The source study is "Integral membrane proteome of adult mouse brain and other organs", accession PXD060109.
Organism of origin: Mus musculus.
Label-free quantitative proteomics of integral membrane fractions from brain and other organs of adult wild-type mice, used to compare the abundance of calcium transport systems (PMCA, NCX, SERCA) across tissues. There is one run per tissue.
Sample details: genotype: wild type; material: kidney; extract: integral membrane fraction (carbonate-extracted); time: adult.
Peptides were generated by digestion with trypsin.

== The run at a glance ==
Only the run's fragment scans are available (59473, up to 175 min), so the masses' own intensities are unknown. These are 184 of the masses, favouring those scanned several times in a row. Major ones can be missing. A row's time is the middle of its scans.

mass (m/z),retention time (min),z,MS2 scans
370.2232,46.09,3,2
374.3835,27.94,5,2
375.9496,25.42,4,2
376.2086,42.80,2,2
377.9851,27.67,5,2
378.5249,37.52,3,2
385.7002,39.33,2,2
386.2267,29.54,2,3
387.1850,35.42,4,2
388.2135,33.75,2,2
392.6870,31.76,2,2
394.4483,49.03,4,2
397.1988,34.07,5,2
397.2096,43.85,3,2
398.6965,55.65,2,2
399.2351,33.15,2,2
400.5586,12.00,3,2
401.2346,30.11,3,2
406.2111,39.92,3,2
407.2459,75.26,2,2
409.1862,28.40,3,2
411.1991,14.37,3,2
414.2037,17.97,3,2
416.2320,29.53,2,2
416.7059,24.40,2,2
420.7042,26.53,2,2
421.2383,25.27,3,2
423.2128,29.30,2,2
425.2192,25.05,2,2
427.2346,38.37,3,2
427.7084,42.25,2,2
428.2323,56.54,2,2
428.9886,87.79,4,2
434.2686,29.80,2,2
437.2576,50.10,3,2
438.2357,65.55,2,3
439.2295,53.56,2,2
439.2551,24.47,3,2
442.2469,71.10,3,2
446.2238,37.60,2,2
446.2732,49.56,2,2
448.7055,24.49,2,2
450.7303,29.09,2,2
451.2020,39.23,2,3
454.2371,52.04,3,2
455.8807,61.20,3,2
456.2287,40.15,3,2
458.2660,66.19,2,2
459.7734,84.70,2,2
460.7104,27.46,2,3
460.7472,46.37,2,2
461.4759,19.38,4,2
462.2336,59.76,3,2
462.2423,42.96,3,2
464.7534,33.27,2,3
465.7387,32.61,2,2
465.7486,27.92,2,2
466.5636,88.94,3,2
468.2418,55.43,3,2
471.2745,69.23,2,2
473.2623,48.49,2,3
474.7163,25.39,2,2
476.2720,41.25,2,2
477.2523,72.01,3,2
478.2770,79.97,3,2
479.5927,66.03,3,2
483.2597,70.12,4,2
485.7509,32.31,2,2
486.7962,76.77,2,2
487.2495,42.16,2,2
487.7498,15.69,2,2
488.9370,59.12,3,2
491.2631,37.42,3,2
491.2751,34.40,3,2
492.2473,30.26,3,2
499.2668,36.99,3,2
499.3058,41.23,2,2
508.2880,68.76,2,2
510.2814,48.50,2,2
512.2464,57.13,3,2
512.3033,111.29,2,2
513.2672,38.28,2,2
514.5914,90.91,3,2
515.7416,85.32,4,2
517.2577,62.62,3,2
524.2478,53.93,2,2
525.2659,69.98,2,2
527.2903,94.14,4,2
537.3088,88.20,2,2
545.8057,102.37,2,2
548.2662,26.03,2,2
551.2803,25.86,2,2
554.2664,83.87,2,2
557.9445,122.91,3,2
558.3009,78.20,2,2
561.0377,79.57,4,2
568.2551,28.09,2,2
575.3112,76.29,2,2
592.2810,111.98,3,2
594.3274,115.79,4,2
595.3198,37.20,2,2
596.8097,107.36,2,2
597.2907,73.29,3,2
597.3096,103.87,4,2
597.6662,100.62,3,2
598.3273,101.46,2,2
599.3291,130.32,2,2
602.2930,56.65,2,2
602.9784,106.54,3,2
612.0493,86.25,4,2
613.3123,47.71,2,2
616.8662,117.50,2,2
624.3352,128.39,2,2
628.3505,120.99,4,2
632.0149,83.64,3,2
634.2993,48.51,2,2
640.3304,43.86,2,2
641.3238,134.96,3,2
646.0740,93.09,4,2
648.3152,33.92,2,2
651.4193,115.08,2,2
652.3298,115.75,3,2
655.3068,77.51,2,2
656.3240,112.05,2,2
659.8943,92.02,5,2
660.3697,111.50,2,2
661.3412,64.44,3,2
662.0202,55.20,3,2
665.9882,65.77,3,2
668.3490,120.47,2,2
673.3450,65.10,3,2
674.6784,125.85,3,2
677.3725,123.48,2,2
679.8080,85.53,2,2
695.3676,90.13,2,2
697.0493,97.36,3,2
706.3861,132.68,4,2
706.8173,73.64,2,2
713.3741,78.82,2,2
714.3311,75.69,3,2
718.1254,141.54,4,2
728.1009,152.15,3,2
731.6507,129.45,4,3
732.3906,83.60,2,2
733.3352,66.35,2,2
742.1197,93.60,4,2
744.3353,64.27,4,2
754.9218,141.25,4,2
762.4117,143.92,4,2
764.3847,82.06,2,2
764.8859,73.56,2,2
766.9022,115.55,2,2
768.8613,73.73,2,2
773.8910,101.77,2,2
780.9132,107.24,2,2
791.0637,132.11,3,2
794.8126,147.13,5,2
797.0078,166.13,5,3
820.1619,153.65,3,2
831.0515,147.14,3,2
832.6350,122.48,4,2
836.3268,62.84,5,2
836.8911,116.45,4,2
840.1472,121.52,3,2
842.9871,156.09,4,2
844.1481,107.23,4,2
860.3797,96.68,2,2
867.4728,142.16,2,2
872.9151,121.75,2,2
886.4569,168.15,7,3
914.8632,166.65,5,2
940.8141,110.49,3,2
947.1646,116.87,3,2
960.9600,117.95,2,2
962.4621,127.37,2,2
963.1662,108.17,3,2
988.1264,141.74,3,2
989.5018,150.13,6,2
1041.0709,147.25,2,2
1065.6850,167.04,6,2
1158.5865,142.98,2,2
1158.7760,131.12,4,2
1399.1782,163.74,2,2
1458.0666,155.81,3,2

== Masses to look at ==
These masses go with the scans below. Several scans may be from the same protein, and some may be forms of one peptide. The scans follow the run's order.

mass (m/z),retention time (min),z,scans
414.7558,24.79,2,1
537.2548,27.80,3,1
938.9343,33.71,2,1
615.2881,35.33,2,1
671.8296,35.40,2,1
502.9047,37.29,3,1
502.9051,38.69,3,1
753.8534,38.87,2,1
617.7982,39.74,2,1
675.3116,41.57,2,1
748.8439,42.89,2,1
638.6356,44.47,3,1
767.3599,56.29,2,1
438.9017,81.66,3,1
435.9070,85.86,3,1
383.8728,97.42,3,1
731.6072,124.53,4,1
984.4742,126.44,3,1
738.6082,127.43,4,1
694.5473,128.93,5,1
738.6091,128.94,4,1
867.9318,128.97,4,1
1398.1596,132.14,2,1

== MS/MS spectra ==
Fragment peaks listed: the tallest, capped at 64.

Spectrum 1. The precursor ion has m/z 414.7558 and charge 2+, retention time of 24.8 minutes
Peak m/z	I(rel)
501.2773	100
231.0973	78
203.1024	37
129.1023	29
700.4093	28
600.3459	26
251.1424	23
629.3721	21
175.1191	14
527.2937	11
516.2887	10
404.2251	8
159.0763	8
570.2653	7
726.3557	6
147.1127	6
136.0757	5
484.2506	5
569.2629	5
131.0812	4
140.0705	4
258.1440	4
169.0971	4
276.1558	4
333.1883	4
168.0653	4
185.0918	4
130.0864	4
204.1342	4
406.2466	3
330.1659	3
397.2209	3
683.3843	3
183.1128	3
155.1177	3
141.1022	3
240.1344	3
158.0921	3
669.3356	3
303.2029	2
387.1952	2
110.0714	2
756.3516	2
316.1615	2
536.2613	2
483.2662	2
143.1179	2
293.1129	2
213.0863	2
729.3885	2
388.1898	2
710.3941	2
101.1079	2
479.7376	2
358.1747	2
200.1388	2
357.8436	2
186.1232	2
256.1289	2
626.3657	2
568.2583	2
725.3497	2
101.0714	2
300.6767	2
Interpreted peaks:
175.1191,y1
516.2887,y5
629.3721,y6
700.4093,y7
200.1388,b2
158.0921,y1-17
683.3843,y7-17
183.1128,b2-17
101.1079,a1
406.2466,precursor-17^2+
Suggested sequence: KALGNGLR
How sure: confident, 98%
Probable co-eluting peptide: TEVPASAR, 2+, precursor 415.72. Ions: b2 231.0973, b3 330.1659, y3 333.1883, y4 404.2251, y5 501.2773, y6 600.3459, y7 729.3885

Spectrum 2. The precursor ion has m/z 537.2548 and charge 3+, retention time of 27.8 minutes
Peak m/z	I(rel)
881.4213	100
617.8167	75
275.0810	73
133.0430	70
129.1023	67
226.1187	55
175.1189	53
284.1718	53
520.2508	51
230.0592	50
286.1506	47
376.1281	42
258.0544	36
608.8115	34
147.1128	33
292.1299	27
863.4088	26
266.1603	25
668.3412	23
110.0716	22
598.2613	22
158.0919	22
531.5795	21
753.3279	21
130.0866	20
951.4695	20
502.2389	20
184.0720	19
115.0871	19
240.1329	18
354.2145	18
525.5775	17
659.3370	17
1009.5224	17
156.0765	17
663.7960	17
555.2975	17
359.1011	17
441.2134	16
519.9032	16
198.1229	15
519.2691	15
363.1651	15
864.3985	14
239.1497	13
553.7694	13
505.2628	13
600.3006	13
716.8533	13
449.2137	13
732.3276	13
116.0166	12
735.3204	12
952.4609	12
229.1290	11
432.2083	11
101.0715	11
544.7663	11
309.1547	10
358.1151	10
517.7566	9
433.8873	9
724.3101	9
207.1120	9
Interpreted peaks:
147.1128,y1
284.1718,y2
555.2975,y4
881.4213,y7
441.2134,y7^2+
1009.5224,y8
505.2628,y8^2+
617.8167,y10^2+
668.3412,y11^2+
275.0810,b2
376.1281,b3
663.7960,b11^2+
732.3276,b12^2+
129.1023,y1-18
130.0866,y1-17
266.1603,y2-18
863.4088,y7-18
864.3985,y7-17
432.2083,y7-18^2+
608.8115,y10-18^2+
659.3370,y11-18^2+
716.8533,y12-17^2+
258.0544,b2-17
358.1151,b3-18
359.1011,b3-17
133.0430,a1
531.5795,precursor-17^3+
198.1229,PQ-28 internal
226.1187,PQ internal
354.2145,PQK internal
598.2613,PNDRD internal
735.3204,PNDRDH internal
101.0715,immonium Q
110.0716,immonium H
Suggested sequence: C(cam)NTPQKPNDRDHK
How sure: confident, 99%

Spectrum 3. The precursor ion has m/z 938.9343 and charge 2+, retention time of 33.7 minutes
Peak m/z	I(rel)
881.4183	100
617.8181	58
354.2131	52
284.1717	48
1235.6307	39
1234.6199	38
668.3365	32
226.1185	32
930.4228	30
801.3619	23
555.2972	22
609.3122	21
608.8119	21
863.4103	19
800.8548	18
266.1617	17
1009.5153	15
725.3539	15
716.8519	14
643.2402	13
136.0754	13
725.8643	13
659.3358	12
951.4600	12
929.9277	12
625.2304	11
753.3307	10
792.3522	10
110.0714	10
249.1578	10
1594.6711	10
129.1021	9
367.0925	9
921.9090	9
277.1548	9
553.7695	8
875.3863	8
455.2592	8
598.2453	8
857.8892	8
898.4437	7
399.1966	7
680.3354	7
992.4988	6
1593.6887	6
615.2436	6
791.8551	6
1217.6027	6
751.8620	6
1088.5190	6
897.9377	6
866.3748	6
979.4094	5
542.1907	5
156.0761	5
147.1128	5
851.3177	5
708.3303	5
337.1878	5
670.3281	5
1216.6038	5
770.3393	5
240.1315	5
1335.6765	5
Relative to scan 2, this peptide measures about 267.11 Da heavier. Shared peaks include that scan's y1, y2, y4, y7, y8, y10^2+ and y11^2+. Shifted by that mass: that scan's b2 to 542.1907 (b4 here), b3 to 643.2402 (b5 here).
Interpreted peaks:
147.1128,y1
284.1717,y2
399.1966,y3
555.2972,y4
670.3281,y5
881.4183,y7
1009.5153,y8
1234.6199,y10
617.8181,y10^2+
1335.6765,y11
668.3365,y11^2+
725.3539,y12^2+
800.8548,y13^2+
277.1548,b2
542.1907,b4
643.2402,b5
1593.6887,b13
129.1021,y1-18
266.1617,y2-18
863.4103,y7-18
992.4988,y8-17
1216.6038,y10-18
1217.6027,y10-17
608.8119,y10-18^2+
609.3122,y10-17^2+
659.3358,y11-18^2+
716.8519,y12-17^2+
791.8551,y13-18^2+
792.3522,y13-17^2+
625.2304,b5-18
851.3177,b7-17
979.4094,b8-17
249.1578,a2
615.2436,a5
929.9277,precursor-18^2+
930.4228,precursor-17^2+
226.1185,PQ internal
354.2131,PQK internal
367.0925,C(triox)NT internal
455.2592,TPQK internal
680.3354,PQKPND internal
110.0714,immonium H
136.0754,immonium Y
801.3619,y13^2+ isotope
1235.6307,y10 isotope
Suggested sequence: YLC(triox)NTPQKPNDRDHK
How sure: probable, 90%

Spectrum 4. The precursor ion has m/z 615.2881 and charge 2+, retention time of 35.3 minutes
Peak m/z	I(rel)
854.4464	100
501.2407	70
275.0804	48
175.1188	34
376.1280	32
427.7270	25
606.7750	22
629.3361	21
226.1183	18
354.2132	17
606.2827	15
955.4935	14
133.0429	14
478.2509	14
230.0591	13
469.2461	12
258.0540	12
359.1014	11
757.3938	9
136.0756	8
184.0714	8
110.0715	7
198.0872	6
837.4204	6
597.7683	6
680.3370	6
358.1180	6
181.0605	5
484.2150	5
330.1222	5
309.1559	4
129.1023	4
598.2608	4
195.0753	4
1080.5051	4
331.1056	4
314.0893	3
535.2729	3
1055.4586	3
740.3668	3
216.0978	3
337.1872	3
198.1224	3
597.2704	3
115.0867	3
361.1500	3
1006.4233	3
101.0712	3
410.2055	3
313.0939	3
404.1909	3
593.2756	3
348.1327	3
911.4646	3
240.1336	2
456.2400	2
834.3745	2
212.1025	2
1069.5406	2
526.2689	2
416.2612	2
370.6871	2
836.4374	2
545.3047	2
Relative to scan 2, the neutral mass is about 380.18 Da lighter. The peaks in common include scan 2's b2 and b3. Shifted by that mass, divided by the ion's charge: that scan's y4 to 175.1188 (y1 here), y7 to 501.2407 (y4 here), y8 to 629.3361 (y5 here), y10^2+ to 427.7270 (y7^2+ here), y11^2+ to 478.2509 (y8^2+ here).
Interpreted peaks:
175.1188,y1
404.1909,y3
501.2407,y4
629.3361,y5
757.3938,y6
854.4464,y7
427.7270,y7^2+
955.4935,y8
478.2509,y8^2+
1069.5406,y9
535.2729,y9^2+
275.0804,b2
376.1280,b3
1055.4586,b9
484.2150,y4-17
740.3668,y6-17
370.6871,y6-17^2+
836.4374,y7-18
837.4204,y7-17
469.2461,y8-18^2+
526.2689,y9-18^2+
258.0540,b2-17
358.1180,b3-18
359.1014,b3-17
133.0429,a1
348.1327,a3
606.2827,precursor-18^2+
606.7750,precursor-17^2+
198.0872,NT-18 internal
198.1224,PQ-28 internal
212.1025,PN internal
216.0978,NT internal
226.1183,PQ internal
354.2132,PQK internal
680.3370,PQKPND internal
101.0712,immonium Q
Suggested sequence: C(cam)NTPQKPNDR
How sure: confident, 99%

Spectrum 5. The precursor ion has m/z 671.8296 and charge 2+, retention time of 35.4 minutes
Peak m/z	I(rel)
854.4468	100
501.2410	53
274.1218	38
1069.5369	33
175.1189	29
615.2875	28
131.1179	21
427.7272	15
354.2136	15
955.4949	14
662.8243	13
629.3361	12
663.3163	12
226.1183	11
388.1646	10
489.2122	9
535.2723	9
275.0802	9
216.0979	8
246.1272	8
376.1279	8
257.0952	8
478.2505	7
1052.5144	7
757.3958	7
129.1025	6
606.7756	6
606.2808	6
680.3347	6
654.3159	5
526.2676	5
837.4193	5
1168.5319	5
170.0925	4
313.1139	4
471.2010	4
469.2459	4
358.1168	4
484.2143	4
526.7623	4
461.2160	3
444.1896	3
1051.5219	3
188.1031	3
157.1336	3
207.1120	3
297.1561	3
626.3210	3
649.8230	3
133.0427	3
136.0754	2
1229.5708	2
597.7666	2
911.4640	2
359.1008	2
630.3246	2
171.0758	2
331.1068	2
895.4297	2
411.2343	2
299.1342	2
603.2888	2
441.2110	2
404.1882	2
Compared with scan 4, the neutral mass is about 113.08 Da heavier. Shared peaks include that scan's y5, y6, y7, y7^2+, y8, y8^2+, y9 and y9^2+. Moved by the same mass: scan 4's b2 to 388.1646 (b3 here), b3 to 489.2122 (b4 here), b9 to 1168.5319 (b10 here).
Interpreted peaks:
175.1189,y1
404.1882,y3
501.2410,y4
629.3361,y5
757.3958,y6
854.4468,y7
427.7272,y7^2+
955.4949,y8
478.2505,y8^2+
1069.5369,y9
535.2723,y9^2+
1229.5708,y10
615.2875,y10^2+
274.1218,b2
388.1646,b3
489.2122,b4
1168.5319,b10
484.2143,y4-17
837.4193,y7-17
469.2459,y8-18^2+
1051.5219,y9-18
1052.5144,y9-17
526.2676,y9-18^2+
526.7623,y9-17^2+
606.2808,y10-18^2+
606.7756,y10-17^2+
471.2010,b4-18
246.1272,a2
461.2160,a4
662.8243,precursor-18^2+
663.3163,precursor-17^2+
188.1031,NT-28 internal
216.0979,NT internal
226.1183,PQ internal
275.0802,C(cam)N internal
354.2136,PQK internal
358.1168,C(cam)NT-18 internal
376.1279,C(cam)NT internal
441.2110,NTPQ internal
680.3347,PQKPND internal
133.0427,immonium C(cam)
Suggested sequence: LC(cam)NTPQKPNDR
How sure: confident, 99%

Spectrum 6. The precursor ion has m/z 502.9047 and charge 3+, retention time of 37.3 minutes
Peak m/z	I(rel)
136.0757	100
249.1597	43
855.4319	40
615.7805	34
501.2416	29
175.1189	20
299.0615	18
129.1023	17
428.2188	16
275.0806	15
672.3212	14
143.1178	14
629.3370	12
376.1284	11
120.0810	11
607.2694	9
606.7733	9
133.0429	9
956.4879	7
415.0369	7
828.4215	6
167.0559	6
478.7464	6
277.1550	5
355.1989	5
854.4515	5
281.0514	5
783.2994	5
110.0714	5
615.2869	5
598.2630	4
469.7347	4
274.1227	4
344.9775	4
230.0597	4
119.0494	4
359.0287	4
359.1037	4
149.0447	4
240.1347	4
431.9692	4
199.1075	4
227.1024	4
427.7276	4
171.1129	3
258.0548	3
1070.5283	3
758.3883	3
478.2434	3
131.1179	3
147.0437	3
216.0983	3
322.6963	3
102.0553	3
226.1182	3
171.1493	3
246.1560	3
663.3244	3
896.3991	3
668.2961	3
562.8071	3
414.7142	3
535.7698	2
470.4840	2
Compared with scan 5, this peptide measures about 164.05 Da heavier. Recurring here: that scan's y1, y4 and y5.
Interpreted peaks:
175.1189,y1
501.2416,y4
629.3370,y5
758.3883,y6
855.4319,y7
428.2188,y7^2+
956.4879,y8
478.7464,y8^2+
1070.5283,y9
535.7698,y9^2+
615.7805,y10^2+
672.3212,y11^2+
277.1550,b2
469.7347,y8-18^2+
606.7733,y10-18^2+
607.2694,y10-17^2+
663.3244,y11-18^2+
249.1597,a2
171.1129,TP-28 internal
199.1075,TP internal
216.0983,NT internal
227.1024,PQ(deam) internal
274.1227,LC(cam) internal
275.0806,C(cam)N internal
355.1989,PQ(deam)K internal
376.1284,C(cam)NT internal
133.0429,immonium C(cam)
136.0757,immonium Y
Suggested sequence: YLC(cam)NTPQ(deam)KPNDR
How sure: confident, 98%

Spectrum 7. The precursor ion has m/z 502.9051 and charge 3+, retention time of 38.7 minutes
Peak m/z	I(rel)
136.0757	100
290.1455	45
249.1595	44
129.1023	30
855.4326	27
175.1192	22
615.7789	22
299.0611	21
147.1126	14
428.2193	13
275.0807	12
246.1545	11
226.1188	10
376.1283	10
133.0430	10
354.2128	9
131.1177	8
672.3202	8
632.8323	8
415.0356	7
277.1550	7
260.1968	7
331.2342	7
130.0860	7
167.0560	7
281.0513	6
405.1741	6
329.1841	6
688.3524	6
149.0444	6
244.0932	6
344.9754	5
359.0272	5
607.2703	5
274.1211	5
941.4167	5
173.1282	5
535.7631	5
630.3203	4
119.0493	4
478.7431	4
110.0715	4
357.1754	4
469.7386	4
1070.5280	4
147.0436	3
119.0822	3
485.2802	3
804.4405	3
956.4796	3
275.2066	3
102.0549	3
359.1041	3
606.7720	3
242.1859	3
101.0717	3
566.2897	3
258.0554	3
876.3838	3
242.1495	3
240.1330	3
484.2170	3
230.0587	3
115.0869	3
The same precursor as scan 6. A modification may sit on another residue here, which would move the fragments between the two sites. Recurring here: scan 6's y7, y7^2+, y8, y8^2+, y9, y9^2+, y10^2+ and y11^2+.
Interpreted peaks:
175.1192,y1
290.1455,y2
405.1741,y3
630.3203,y5
855.4326,y7
428.2193,y7^2+
956.4796,y8
478.7431,y8^2+
1070.5280,y9
535.7631,y9^2+
615.7789,y10^2+
672.3202,y11^2+
277.1550,b2
484.2170,y4-18
469.7386,y8-18^2+
606.7720,y10-18^2+
607.2703,y10-17^2+
249.1595,a2
226.1188,PQ internal
274.1211,LC(cam) internal
275.0807,C(cam)N internal
354.2128,PQK internal
376.1283,C(cam)NT internal
566.2897,PQKPN(deam) internal
101.0717,immonium Q
133.0430,immonium C(cam)
136.0757,immonium Y
Suggested sequence: YLC(cam)NTPQKPN(deam)DR
How sure: confident, 99%

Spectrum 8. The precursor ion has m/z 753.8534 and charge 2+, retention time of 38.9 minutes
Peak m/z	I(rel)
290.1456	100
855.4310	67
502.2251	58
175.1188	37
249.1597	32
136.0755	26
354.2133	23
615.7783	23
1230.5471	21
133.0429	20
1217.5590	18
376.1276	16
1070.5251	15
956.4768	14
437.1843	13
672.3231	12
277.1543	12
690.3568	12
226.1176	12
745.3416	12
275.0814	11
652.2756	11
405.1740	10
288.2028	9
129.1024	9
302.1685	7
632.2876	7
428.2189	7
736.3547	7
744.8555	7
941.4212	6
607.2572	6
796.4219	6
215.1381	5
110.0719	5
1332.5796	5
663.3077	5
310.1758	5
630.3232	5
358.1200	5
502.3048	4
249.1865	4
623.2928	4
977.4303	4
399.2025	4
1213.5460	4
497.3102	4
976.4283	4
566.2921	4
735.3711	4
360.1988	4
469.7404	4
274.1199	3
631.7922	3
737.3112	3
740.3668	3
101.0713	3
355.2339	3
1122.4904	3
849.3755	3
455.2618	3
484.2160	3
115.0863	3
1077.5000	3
Same neutral mass as scan 6, at another charge, but 2 min later. A modification may sit on another residue here, which would move the fragments between the two sites. The peaks in common include scan 6's b2, y1, y7, y7^2+, y8, y9, y10^2+ and y11^2+.
Interpreted peaks:
175.1188,y1
290.1456,y2
405.1740,y3
502.2251,y4
630.3232,y5
855.4310,y7
428.2189,y7^2+
956.4768,y8
1070.5251,y9
1230.5471,y10
615.7783,y10^2+
672.3231,y11^2+
277.1543,b2
437.1843,b3
652.2756,b5
1217.5590,b10
1332.5796,b11
484.2160,y4-18
740.3668,y6-18
469.7404,y8-18^2+
249.1597,a2
744.8555,precursor-18^2+
745.3416,precursor-17^2+
226.1176,PQ internal
274.1199,LC(cam) internal
275.0814,C(cam)N internal
354.2133,PQK internal
358.1200,C(cam)NT-18 internal
376.1276,C(cam)NT internal
455.2618,TPQK internal
566.2921,PQKPN(deam) internal
101.0713,immonium Q
133.0429,immonium C(cam)
136.0755,immonium Y
Suggested sequence: YLC(cam)NTPQKPN(deam)DR
How sure: confident, 99%

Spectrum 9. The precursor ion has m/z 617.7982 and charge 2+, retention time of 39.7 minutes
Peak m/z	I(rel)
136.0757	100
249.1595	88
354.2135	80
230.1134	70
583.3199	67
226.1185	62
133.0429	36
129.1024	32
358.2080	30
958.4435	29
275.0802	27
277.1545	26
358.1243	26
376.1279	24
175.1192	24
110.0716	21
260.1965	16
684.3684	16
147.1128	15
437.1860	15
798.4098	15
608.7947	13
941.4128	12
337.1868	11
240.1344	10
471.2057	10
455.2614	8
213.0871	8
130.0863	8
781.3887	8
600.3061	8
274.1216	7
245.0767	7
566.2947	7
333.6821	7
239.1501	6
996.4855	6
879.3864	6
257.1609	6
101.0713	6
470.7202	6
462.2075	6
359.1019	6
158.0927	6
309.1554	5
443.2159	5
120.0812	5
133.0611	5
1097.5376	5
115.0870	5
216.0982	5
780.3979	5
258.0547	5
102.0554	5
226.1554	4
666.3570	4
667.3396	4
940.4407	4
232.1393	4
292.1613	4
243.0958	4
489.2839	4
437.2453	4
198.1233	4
Against scan 8, this peptide measures about 272.11 Da lighter. Shared peaks include scan 8's b2 and b3. Shifted by that mass, divided by the ion's charge: scan 8's y3 to 133.0611 (y1 here), y4 to 230.1134 (y2 here), y5 to 358.2080 (y3 here), y7 to 583.3199 (y5 here), y7^2+ to 292.1613 (y5^2+ here).
Interpreted peaks:
133.0611,y1
230.1134,y2
358.2080,y3
583.3199,y5
292.1613,y5^2+
684.3684,y6
798.4098,y7
958.4435,y8
277.1545,b2
437.1860,b3
213.0871,y2-17
566.2947,y5-17
666.3570,y6-18
667.3396,y6-17
333.6821,y6-18^2+
780.3979,y7-18
781.3887,y7-17
941.4128,y8-17
470.7202,y8-18^2+
471.2057,y8-17^2+
249.1595,a2
608.7947,precursor-18^2+
198.1233,PQ-28 internal
216.0982,NT internal
226.1185,PQ internal
226.1554,KP internal
257.1609,QK internal
274.1216,LC(cam) internal
275.0802,C(cam)N internal
354.2135,PQK internal
376.1279,C(cam)NT internal
455.2614,TPQK internal
101.0713,immonium Q
133.0429,immonium C(cam)
136.0757,immonium Y
Suggested sequence: YLC(cam)NTPQKPN
How sure: confident, 99%

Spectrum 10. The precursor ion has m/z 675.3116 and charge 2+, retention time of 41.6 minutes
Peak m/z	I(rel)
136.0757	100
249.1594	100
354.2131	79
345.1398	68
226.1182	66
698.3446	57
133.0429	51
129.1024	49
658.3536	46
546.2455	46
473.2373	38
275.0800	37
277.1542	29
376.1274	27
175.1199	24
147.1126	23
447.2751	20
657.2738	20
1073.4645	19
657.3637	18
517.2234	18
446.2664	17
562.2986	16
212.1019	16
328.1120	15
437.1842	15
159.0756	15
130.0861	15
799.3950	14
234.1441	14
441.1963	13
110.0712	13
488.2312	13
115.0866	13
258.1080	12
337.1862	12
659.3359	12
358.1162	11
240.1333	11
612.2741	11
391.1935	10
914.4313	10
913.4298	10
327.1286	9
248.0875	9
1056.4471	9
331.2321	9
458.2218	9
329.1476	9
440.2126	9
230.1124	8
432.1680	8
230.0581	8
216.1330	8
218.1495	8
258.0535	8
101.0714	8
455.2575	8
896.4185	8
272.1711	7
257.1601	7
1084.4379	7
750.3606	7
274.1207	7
Compared with scan 9, this peptide measures about 115.03 Da heavier. The peaks in common include that scan's b2 and b3. Shifted by that mass: that scan's y1 to 248.0875 (y2 here), y2 to 345.1398 (y3 here), y3 to 473.2373 (y4 here), y5 to 698.3446 (y6 here), y6 to 799.3950 (y7 here).
Interpreted peaks:
248.0875,y2
345.1398,y3
473.2373,y4
698.3446,y6
799.3950,y7
913.4298,y8
1073.4645,y9
277.1542,b2
437.1842,b3
327.1286,y3-18
328.1120,y3-17
391.1935,y7-18^2+
1056.4471,y9-17
249.1594,a2
354.2131,PQK internal
358.1162,C(cam)NT-18 internal
376.1274,C(cam)NT internal
455.2575,TPQK internal
101.0714,immonium Q
133.0429,immonium C(cam)
136.0757,immonium Y
914.4313,y8 isotope
Suggested sequence: YLC(cam)NTPQKPND
How sure: confident, 99%

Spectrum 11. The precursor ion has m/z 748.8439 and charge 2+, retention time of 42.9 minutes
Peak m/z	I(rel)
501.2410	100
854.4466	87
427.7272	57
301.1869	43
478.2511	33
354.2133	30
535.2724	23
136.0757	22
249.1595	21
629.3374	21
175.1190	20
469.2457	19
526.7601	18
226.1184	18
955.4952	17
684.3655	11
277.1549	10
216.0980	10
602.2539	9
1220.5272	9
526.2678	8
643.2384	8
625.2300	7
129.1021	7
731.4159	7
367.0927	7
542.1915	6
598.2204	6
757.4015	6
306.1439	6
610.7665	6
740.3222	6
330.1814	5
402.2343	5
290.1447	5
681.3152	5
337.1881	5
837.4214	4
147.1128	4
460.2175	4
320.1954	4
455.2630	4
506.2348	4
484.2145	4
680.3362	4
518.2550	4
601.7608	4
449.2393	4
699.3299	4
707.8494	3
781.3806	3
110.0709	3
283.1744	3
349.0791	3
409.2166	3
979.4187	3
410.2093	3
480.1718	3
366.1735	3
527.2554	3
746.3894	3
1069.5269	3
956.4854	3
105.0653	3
Against scan 3, the neutral mass is about 380.18 Da lighter. Shared peaks include scan 3's b2, b4 and b5. Moved by the same mass: scan 3's y4 to 175.1190 (y1 here), y5 to 290.1447 (y2 here), y7 to 501.2410 (y4 here), y8 to 629.3374 (y5 here), y10 to 854.4466 (y7 here).
Interpreted peaks:
175.1190,y1
290.1447,y2
501.2410,y4
629.3374,y5
757.4015,y6
854.4466,y7
427.7272,y7^2+
955.4952,y8
478.2511,y8^2+
535.2724,y9^2+
1220.5272,y10
610.7665,y10^2+
277.1549,b2
542.1915,b4
643.2384,b5
484.2145,y4-17
837.4214,y7-17
469.2457,y8-18^2+
526.2678,y9-18^2+
526.7601,y9-17^2+
601.7608,y10-18^2+
602.2539,y10-17^2+
625.2300,b5-18
979.4187,b8-17
249.1595,a2
740.3222,precursor-17^2+
216.0980,NT internal
226.1184,PQ internal
349.0791,C(triox)NT-18 internal
354.2133,PQK internal
367.0927,C(triox)NT internal
455.2630,TPQK internal
480.1718,LC(triox)NT internal
680.3362,PQKPND internal
136.0757,immonium Y
Suggested sequence: YLC(triox)NTPQKPNDR
How sure: probable, 90%

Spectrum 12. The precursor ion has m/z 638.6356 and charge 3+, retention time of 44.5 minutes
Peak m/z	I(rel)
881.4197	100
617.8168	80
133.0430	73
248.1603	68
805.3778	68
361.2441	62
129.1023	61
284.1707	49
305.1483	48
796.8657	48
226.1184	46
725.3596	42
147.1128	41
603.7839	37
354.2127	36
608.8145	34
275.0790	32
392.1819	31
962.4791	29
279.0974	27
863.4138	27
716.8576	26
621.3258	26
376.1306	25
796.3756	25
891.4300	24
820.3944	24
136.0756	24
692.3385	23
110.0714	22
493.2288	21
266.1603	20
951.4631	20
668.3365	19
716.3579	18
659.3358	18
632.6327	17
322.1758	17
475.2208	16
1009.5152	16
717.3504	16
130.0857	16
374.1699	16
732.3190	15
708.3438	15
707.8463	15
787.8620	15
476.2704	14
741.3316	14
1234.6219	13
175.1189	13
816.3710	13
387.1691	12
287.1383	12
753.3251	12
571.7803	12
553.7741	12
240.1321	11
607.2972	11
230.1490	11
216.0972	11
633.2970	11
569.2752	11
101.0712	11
Compared with scan 3, the neutral mass is about 37.03 Da heavier. Shared peaks include that scan's y1, y2, y7, y8, y10, y10^2+, y11^2+ and y12^2+.
Interpreted peaks:
147.1128,y1
284.1707,y2
881.4197,y7
1009.5152,y8
1234.6219,y10
617.8168,y10^2+
668.3365,y11^2+
725.3596,y12^2+
805.3778,y13^2+
305.1483,b2
129.1023,y1-18
130.0857,y1-17
266.1603,y2-18
863.4138,y7-18
608.8145,y10-18^2+
659.3358,y11-18^2+
716.3579,y12-18^2+
796.3756,y13-18^2+
796.8657,y13-17^2+
287.1383,b2-18
632.6327,precursor-18^3+
216.0972,NT internal
226.1184,PQ internal
275.0790,C(cam)N internal
354.2127,PQK internal
101.0712,immonium Q
110.0714,immonium H
133.0430,immonium C(cam)
136.0756,immonium Y
716.8576,y12-18^2+ isotope
Suggested sequence: (fo)-YLC(cam)NTPQKPNDRDHK
How sure: probable, 85%

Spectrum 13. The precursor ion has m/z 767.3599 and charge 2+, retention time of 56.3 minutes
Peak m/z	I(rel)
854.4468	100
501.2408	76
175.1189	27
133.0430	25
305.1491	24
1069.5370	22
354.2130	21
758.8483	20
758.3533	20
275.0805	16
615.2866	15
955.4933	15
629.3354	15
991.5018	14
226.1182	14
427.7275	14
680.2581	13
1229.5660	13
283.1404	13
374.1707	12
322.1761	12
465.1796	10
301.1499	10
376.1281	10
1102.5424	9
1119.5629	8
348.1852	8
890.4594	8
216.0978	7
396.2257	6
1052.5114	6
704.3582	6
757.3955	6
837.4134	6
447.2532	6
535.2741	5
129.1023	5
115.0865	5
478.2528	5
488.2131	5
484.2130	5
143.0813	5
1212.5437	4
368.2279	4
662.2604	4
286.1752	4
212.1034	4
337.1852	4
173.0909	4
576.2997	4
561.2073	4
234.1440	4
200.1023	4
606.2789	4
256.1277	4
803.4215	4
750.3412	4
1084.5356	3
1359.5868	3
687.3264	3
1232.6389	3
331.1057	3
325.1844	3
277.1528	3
Against scan 12, the neutral mass is about 380.18 Da lighter. The peaks in common include that scan's b2. Moved by the same mass, divided by the ion's charge: scan 12's y7 to 501.2408 (y4 here), y8 to 629.3354 (y5 here), y10 to 854.4468 (y7 here), y10^2+ to 427.7275 (y7^2+ here), y11^2+ to 478.2528 (y8^2+ here).
Interpreted peaks:
175.1189,y1
501.2408,y4
629.3354,y5
757.3955,y6
854.4468,y7
427.7275,y7^2+
955.4933,y8
478.2528,y8^2+
1069.5370,y9
535.2741,y9^2+
1229.5660,y10
615.2866,y10^2+
305.1491,b2
465.1796,b3
1359.5868,b11
484.2130,y4-17
837.4134,y7-17
1052.5114,y9-17
1212.5437,y10-17
606.2789,y10-18^2+
561.2073,b4-18
662.2604,b5-18
277.1528,a2
758.3533,precursor-18^2+
758.8483,precursor-17^2+
212.1034,PN internal
216.0978,NT internal
226.1182,PQ internal
275.0805,C(cam)N internal
354.2130,PQK internal
376.1281,C(cam)NT internal
133.0430,immonium C(cam)
Suggested sequence: (fo)-YLC(cam)NTPQKPNDR
How sure: likely, 80%

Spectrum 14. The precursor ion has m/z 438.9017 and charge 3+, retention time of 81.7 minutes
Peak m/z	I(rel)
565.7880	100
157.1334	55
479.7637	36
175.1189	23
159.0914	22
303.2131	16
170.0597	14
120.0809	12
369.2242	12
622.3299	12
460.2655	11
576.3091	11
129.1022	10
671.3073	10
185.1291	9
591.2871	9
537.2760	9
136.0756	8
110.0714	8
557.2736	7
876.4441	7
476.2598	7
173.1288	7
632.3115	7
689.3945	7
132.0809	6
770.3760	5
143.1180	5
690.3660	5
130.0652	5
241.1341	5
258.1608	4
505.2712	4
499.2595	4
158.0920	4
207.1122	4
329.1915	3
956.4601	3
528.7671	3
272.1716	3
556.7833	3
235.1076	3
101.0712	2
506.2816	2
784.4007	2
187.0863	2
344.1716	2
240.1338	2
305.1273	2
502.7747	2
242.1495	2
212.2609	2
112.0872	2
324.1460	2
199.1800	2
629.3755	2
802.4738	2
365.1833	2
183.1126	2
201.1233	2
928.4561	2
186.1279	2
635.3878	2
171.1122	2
Interpreted peaks:
175.1189,y1
460.2655,y3
632.3115,y5
479.7637,y8^2+
537.2760,y9^2+
565.7880,y10^2+
622.3299,y11^2+
185.1291,b2
242.1495,b3
158.0920,y1-17
344.1716,y2-17
528.7671,y9-17^2+
556.7833,y10-18^2+
157.1334,a2
143.1180,LG-28 internal
171.1122,LG internal
112.0872,immonium R-17
159.0914,immonium W
Suggested sequence: ALGN(deam)GLRGDVWR
How sure: confident, 99%

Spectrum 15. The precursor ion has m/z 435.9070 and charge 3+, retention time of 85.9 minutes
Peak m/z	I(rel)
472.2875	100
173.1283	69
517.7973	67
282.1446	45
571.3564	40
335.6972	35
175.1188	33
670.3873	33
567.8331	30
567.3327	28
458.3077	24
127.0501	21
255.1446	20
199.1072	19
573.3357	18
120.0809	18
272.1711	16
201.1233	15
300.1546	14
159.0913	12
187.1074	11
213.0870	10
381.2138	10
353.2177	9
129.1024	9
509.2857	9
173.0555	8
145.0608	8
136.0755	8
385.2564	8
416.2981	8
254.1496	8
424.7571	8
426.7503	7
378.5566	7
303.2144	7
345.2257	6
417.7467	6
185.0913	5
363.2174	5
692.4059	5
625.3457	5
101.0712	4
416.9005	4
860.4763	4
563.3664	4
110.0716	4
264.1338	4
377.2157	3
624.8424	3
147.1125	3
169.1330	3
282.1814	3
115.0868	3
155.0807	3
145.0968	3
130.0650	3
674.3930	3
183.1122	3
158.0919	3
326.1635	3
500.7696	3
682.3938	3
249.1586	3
Interpreted peaks:
175.1188,y1
303.2144,y2
416.2981,y3
563.3664,y4
692.4059,y5
424.7571,y6^2+
517.7973,y7^2+
567.3327,y8^2+
378.5566,y8^3+
624.8424,y9^2+
416.9005,y9^3+
173.0555,b2
158.0919,y1-17
674.3930,y5-18
509.2857,y7-17^2+
145.0608,a2
120.0809,immonium F
159.0913,immonium W
567.8331,y8^2+ isotope
625.3457,y9^2+ isotope
Suggested sequence: GDVWREFIKR
How sure: confident, 99%

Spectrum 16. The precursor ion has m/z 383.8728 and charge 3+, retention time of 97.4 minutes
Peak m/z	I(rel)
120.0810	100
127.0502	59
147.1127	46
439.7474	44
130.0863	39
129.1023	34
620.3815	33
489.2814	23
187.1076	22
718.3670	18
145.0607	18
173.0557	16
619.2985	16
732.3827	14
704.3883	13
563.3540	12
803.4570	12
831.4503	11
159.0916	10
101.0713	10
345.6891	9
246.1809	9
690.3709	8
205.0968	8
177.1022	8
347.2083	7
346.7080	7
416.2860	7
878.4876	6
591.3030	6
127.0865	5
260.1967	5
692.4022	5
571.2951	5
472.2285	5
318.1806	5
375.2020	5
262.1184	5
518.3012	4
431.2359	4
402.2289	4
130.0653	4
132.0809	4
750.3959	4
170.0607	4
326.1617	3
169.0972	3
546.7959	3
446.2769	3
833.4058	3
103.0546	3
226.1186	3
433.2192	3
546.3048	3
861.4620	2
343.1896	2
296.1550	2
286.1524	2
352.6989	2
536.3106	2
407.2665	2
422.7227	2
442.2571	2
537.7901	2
Against scan 15, this peptide measures about 156.10 Da lighter. Recurring here: that scan's b2. Shifted by that mass, divided by the ion's charge: scan 15's y2 to 147.1127 (y1 here), y3 to 260.1967 (y2 here), y4 to 407.2665 (y3 here), y5 to 536.3106 (y4 here), y6^2+ to 346.7080 (y5^2+ here).
Interpreted peaks:
147.1127,y1
260.1967,y2
407.2665,y3
536.3106,y4
692.4022,y5
346.7080,y5^2+
878.4876,y6
439.7474,y6^2+
489.2814,y7^2+
546.7959,y8^2+
173.0557,b2
129.1023,y1-18
130.0863,y1-17
518.3012,y4-18
861.4620,y6-17
431.2359,y6-17^2+
537.7901,y8-18^2+
145.0607,a2
286.1524,VW internal
343.1896,WR internal
433.2192,REF internal
442.2571,VWR internal
472.2285,WRE internal
546.3048,REFI internal
571.2951,VWRE internal
619.2985,WREF internal
120.0810,immonium F
159.0916,immonium W
Suggested sequence: GDVWREFIK
How sure: confident, 99%

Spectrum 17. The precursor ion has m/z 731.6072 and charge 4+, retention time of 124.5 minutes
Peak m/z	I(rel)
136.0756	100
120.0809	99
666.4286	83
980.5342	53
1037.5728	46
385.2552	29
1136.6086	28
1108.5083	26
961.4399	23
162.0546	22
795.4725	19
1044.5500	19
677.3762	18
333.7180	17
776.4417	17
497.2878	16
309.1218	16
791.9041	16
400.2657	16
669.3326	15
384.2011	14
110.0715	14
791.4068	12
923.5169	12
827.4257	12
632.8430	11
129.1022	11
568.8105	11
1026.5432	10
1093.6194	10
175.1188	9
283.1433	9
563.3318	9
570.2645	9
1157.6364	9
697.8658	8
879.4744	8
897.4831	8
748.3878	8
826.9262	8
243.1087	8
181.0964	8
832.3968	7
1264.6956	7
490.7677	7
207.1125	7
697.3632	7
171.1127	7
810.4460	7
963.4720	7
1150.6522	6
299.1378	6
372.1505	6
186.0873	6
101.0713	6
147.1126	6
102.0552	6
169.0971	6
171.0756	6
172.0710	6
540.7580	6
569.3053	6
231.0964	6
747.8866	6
Interpreted peaks:
147.1126,y1
400.2657,y3
563.3318,y4
677.3762,y5
776.4417,y6
923.5169,y7
980.5342,y8
490.7677,y8^2+
1093.6194,y9
1264.6956,y11
632.8430,y11^2+
697.3632,y12^2+
747.8866,y13^2+
791.4068,y14^2+
826.9262,y15^2+
570.2645,b5
669.3326,b6
832.3968,b7
961.4399,b8
1108.5083,b9
129.1022,y1-18
171.1127,IG internal
172.0710,GN internal
231.0964,TE internal
102.0552,immonium E
110.0715,immonium H
120.0809,immonium F
136.0756,immonium Y
697.8658,y12^2+ isotope
748.3878,y13^2+ isotope
791.9041,y14^2+ isotope
827.4257,y15^2+ isotope
Suggested sequence: FGDIHVYEFYASTEGNIGFVNYPRK
How sure: confident, 99%
Probable co-eluting peptide: VFHLPTTTFIGGQEPALPLR, 3+, precursor 732.07. Ions: y1 175.1188, b3 384.2011, y3 385.2552, b4 497.2878, y6 666.4286, y7 795.4725, b8 897.4831, y10 1037.5728, b9 1044.5500, y11 1150.6522, b10 1157.6364

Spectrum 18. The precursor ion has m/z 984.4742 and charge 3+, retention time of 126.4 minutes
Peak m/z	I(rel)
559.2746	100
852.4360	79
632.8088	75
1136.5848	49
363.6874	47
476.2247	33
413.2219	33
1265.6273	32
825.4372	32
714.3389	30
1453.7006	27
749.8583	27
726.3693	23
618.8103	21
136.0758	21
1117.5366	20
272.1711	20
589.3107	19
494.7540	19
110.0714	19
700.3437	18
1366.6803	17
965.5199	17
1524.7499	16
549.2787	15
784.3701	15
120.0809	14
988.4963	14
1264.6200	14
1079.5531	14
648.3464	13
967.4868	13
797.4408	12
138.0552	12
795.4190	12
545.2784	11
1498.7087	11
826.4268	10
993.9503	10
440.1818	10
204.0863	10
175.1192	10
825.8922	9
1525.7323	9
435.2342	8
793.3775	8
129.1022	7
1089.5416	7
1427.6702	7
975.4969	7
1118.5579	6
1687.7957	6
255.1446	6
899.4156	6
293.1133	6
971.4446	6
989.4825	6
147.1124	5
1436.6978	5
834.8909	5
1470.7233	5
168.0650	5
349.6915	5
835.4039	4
Interpreted peaks:
175.1192,y1
272.1711,y2
435.2342,y3
549.2787,y4
648.3464,y5
795.4190,y6
852.4360,y7
965.5199,y8
1079.5531,y9
1136.5848,y10
1265.6273,y11
1366.6803,y12
1453.7006,y13
1524.7499,y14
1687.7957,y15
476.2247,b4
589.3107,b5
726.3693,b6
363.6874,b6^2+
825.4372,b7
413.2219,b7^2+
988.4963,b8
494.7540,b8^2+
1117.5366,b9
559.2746,b9^2+
1264.6200,b10
632.8088,b10^2+
1427.6702,b11
714.3389,b11^2+
1498.7087,b12
749.8583,b12^2+
793.3775,b13^2+
993.9503,b17^2+
255.1446,y2-17
835.4039,y7-17
784.3701,b13-18^2+
834.8909,b14-18^2+
899.4156,b15-18^2+
797.4408,a7
1089.5416,a9
1470.7233,a12
293.1133,YE internal
440.1818,YEF internal
110.0714,immonium H
120.0809,immonium F
136.0758,immonium Y
Suggested sequence: RFGDIHVYEFYASTEGNIGFVNYPR
How sure: confident, 99%

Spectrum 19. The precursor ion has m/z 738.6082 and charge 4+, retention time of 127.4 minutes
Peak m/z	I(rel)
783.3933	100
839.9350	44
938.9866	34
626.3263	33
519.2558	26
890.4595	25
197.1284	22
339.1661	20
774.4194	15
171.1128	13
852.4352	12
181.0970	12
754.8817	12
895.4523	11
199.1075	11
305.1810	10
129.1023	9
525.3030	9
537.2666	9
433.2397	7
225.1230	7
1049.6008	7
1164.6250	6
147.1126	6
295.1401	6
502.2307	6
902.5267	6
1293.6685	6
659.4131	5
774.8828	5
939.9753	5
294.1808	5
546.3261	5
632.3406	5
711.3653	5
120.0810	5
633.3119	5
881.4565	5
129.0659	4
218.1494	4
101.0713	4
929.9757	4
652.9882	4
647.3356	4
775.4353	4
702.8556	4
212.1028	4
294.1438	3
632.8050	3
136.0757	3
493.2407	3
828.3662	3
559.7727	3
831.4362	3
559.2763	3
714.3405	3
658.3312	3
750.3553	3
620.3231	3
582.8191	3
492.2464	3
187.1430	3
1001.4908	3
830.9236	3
Same neutral mass as scan 18, at another charge. Recurring here: scan 18's b9^2+, b10^2+, b11^2+ and y7.
Interpreted peaks:
852.4352,y7
633.3119,y11^2+
559.2763,b9^2+
632.8050,b10^2+
714.3405,b11^2+
120.0810,immonium F
136.0757,immonium Y
559.7727,b9^2+ isotope
Suggested sequence: RFGDIHVYEFYASTEGNIGFVNYPR
How sure: possible, 60%

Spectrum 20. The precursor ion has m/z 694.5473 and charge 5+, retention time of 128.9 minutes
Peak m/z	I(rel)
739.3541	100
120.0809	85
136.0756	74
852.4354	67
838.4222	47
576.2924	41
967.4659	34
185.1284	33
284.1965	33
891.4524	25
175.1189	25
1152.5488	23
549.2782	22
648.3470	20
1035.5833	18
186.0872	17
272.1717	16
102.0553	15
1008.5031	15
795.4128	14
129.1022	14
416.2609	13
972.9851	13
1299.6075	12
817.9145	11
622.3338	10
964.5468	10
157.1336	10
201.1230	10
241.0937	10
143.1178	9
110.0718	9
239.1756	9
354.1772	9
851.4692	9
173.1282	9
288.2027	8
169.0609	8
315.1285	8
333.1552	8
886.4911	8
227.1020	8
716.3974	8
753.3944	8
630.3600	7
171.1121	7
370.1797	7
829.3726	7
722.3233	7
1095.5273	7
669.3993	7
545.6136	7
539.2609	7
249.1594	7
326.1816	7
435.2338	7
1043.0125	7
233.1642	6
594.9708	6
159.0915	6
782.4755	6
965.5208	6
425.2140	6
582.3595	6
Against scan 18, this peptide measures about 517.30 Da heavier. Recurring here: that scan's y1, y2, y3, y4, y5, y6, y7 and y8. Moved by the same mass, divided by the ion's charge: scan 18's b6^2+ to 622.3338 (b10^2+ here), b8^2+ to 753.3944 (b12^2+ here), b9^2+ to 817.9145 (b13^2+ here), b10^2+ to 891.4524 (b14^2+ here), b11^2+ to 972.9851 (b15^2+ here).
Interpreted peaks:
175.1189,y1
272.1717,y2
435.2338,y3
549.2782,y4
648.3470,y5
795.4128,y6
852.4354,y7
965.5208,y8
622.3338,b10^2+
753.3944,b12^2+
817.9145,b13^2+
545.6136,b13^3+
891.4524,b14^2+
972.9851,b15^2+
1008.5031,b16^2+
1043.0125,b17-18^2+
102.0553,a1
143.1178,IG-28 internal
171.1121,IG internal
110.0718,immonium H
120.0809,immonium F
136.0756,immonium Y
Suggested sequence: EFIKRFGDIHVYEFYASTEGNIGFVNYPR
How sure: confident, 99%
Probable co-eluting peptide: IAVIGQSLFGQEVYC(cam)QLR, 3+, precursor 694.37. Ions: b2 185.1284, b3 284.1965, y2 288.2027, y3 416.2609, y4 576.2924, b6 582.3595, y5 739.3541, b8 782.4755, y6 838.4222, y7 967.4659, y8 1095.5273, y9 1152.5488, y10 1299.6075

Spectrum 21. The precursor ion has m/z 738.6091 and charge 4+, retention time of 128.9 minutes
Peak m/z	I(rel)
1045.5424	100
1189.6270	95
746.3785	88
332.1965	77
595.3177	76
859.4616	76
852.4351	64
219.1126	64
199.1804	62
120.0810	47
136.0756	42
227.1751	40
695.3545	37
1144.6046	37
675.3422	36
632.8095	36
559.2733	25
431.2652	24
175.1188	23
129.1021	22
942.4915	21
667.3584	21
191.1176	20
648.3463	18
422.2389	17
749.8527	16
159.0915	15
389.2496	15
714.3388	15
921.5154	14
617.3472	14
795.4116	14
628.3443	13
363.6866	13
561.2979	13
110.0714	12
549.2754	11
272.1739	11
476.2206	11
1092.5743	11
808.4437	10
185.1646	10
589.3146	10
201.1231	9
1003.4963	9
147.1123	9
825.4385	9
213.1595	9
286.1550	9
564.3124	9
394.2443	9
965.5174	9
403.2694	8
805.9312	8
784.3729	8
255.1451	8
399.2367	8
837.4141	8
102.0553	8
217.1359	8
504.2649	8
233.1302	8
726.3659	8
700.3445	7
Same neutral mass as scan 18, in a different charge state, but 3 min later. Recurring here: that scan's b12^2+, y1, y2, y4, y5, y6, y7 and y8.
Interpreted peaks:
175.1188,y1
272.1739,y2
549.2754,y4
648.3463,y5
795.4116,y6
852.4351,y7
965.5174,y8
476.2206,b4
589.3146,b5
726.3659,b6
363.6866,b6^2+
825.4385,b7
559.2733,b9^2+
632.8095,b10^2+
714.3388,b11^2+
749.8527,b12^2+
255.1451,y2-17
286.1550,b5-18^2+
784.3729,b13-18^2+
102.0553,immonium E
110.0714,immonium H
120.0810,immonium F
136.0756,immonium Y
Suggested sequence: RFGDIHVYEFYASTEGNIGFVNYPR
How sure: confident, 99%
Probable co-eluting peptide: AFIVWLANGDTLR, 2+, precursor 738.40. Ions: b2 219.1126, b3 332.1965, y3 389.2496, b4 431.2652, y5 561.2979, b5 617.3472, y6 675.3422, y7 746.3785, y8 859.4616, y9 1045.5424, y10 1144.6046

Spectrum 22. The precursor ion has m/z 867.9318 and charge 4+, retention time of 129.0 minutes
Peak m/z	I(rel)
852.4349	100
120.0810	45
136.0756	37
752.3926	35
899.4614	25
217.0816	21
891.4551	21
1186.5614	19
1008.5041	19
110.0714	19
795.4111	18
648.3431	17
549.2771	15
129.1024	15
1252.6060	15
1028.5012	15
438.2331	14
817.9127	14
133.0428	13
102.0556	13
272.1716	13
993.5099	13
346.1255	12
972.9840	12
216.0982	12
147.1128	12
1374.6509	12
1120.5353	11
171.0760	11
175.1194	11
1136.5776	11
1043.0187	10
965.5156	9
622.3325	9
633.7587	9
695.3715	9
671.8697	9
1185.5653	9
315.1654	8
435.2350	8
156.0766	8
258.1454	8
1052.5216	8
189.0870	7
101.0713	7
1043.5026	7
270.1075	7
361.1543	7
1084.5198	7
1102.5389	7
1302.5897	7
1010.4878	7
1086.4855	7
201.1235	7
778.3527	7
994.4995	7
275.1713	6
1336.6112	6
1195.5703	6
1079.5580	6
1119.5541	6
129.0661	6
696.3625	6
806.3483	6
The same neutral mass as scan 20, at another charge and at about the same time. The peaks in common include that scan's y1, y2, y3, y4, y5, y6, y7 and y8.
Interpreted peaks:
175.1194,y1
272.1716,y2
435.2350,y3
549.2771,y4
648.3431,y5
795.4111,y6
852.4349,y7
965.5156,y8
1079.5580,y9
1136.5776,y10
993.5099,b8
622.3325,b10^2+
671.8697,b11^2+
817.9127,b13^2+
891.4551,b14^2+
972.9840,b15^2+
1008.5041,b16^2+
1102.5389,b18^2+
1195.5703,b20^2+
1252.6060,b21^2+
1119.5541,y10-17
1043.0187,b17-18^2+
1043.5026,b17-17^2+
1186.5614,b20-18^2+
102.0556,a1
171.0760,ST-18 internal
189.0870,ST internal
110.0714,immonium H
120.0810,immonium F
136.0756,immonium Y
Suggested sequence: EFIKRFGDIHVYEFYASTEGNIGFVNYPR
How sure: confident, 99%

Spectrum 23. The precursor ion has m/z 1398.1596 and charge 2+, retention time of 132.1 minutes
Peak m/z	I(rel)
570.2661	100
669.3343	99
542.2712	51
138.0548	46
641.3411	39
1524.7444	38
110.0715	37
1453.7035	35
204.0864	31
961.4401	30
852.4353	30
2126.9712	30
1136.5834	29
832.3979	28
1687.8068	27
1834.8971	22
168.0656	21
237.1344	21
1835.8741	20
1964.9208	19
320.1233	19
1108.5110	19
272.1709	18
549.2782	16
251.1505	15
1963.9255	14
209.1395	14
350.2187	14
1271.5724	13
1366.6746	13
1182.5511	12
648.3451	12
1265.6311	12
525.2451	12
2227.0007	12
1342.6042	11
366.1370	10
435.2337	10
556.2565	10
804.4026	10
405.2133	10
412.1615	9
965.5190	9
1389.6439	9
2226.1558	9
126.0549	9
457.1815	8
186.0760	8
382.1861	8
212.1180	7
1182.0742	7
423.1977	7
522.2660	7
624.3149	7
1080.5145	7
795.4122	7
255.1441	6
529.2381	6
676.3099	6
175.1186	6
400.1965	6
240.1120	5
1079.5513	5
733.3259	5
Relative to scan 17, the neutral mass is about 128.10 Da lighter. Shared peaks include scan 17's b5, b6, b7, b8 and b9. Moved by the same mass: scan 17's y3 to 272.1709 (y2 here), y4 to 435.2337 (y3 here), y5 to 549.2782 (y4 here), y6 to 648.3451 (y5 here), y7 to 795.4122 (y6 here).
Interpreted peaks:
175.1186,y1
272.1709,y2
435.2337,y3
549.2782,y4
648.3451,y5
795.4122,y6
852.4353,y7
965.5190,y8
1136.5834,y10
1265.6311,y11
1366.6746,y12
1453.7035,y13
1524.7444,y14
1687.8068,y15
1963.9255,y17
2126.9712,y18
320.1233,b3
570.2661,b5
669.3343,b6
832.3979,b7
961.4401,b8
1108.5110,b9
1271.5724,b10
1342.6042,b11
255.1441,y2-17
542.2712,a5
641.3411,a6
804.4026,a7
1080.5145,a9
1389.6439,precursor-17^2+
209.1395,HV-28 internal
237.1344,HV internal
251.1505,IH internal
350.2187,IHV internal
400.1965,HVY internal
423.1977,GDIH internal
529.2381,HVYE internal
110.0715,immonium H
1964.9208,y17 isotope
Suggested sequence: FGDIHVYEFYASTEGNIGFVNYPR
How sure: confident, 99%

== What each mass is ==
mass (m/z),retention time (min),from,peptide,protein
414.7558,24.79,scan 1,KALGNGLR,Slc27a2
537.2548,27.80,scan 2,C(cam)NTPQKPNDRDHK,Slc27a2
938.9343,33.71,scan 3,YLC(triox)NTPQKPNDRDHK,Slc27a2
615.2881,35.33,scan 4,C(cam)NTPQKPNDR,Slc27a2
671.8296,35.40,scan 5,LC(cam)NTPQKPNDR,Slc27a2
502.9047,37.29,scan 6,YLC(cam)NTPQ(deam)KPNDR,Slc27a2
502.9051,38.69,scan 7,YLC(cam)NTPQKPN(deam)DR,Slc27a2
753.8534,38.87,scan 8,YLC(cam)NTPQKPN(deam)DR,Slc27a2
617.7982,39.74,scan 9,YLC(cam)NTPQKPN,Slc27a2
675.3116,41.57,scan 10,YLC(cam)NTPQKPND,Slc27a2
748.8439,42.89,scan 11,YLC(triox)NTPQKPNDR,Slc27a2
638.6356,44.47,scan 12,(fo)-YLC(cam)NTPQKPNDRDHK,Slc27a2
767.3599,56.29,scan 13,(fo)-YLC(cam)NTPQKPNDR (uncertain),"Slc27a2, if the peptide is right"
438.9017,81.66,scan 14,ALGN(deam)GLRGDVWR,Slc27a2
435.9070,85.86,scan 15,GDVWREFIKR,Slc27a2
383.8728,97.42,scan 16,GDVWREFIK,Slc27a2
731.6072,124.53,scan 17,FGDIHVYEFYASTEGNIGFVNYPRK,Slc27a2
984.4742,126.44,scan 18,RFGDIHVYEFYASTEGNIGFVNYPR,Slc27a2
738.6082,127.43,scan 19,RFGDIHVYEFYASTEGNIGFVNYPR (uncertain),"Slc27a2, if the peptide is right"
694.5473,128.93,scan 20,EFIKRFGDIHVYEFYASTEGNIGFVNYPR,Slc27a2
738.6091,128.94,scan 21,RFGDIHVYEFYASTEGNIGFVNYPR,Slc27a2
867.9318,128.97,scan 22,EFIKRFGDIHVYEFYASTEGNIGFVNYPR,Slc27a2
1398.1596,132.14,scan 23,FGDIHVYEFYASTEGNIGFVNYPR,Slc27a2

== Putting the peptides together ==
- Scans 1, 2, 3, 4, 5, 6, 7, 8, 9, 10, 11, 12, 14, 15, 16, 17, 18, 20, 21, 22 and 23: 15 peptides of Long-chain fatty acid transport protein 2 (Slc27a2, O35488). These scans cover residues 318-332 and 335-377 of its 620 residues. Scans 13 and 19 may belong here too.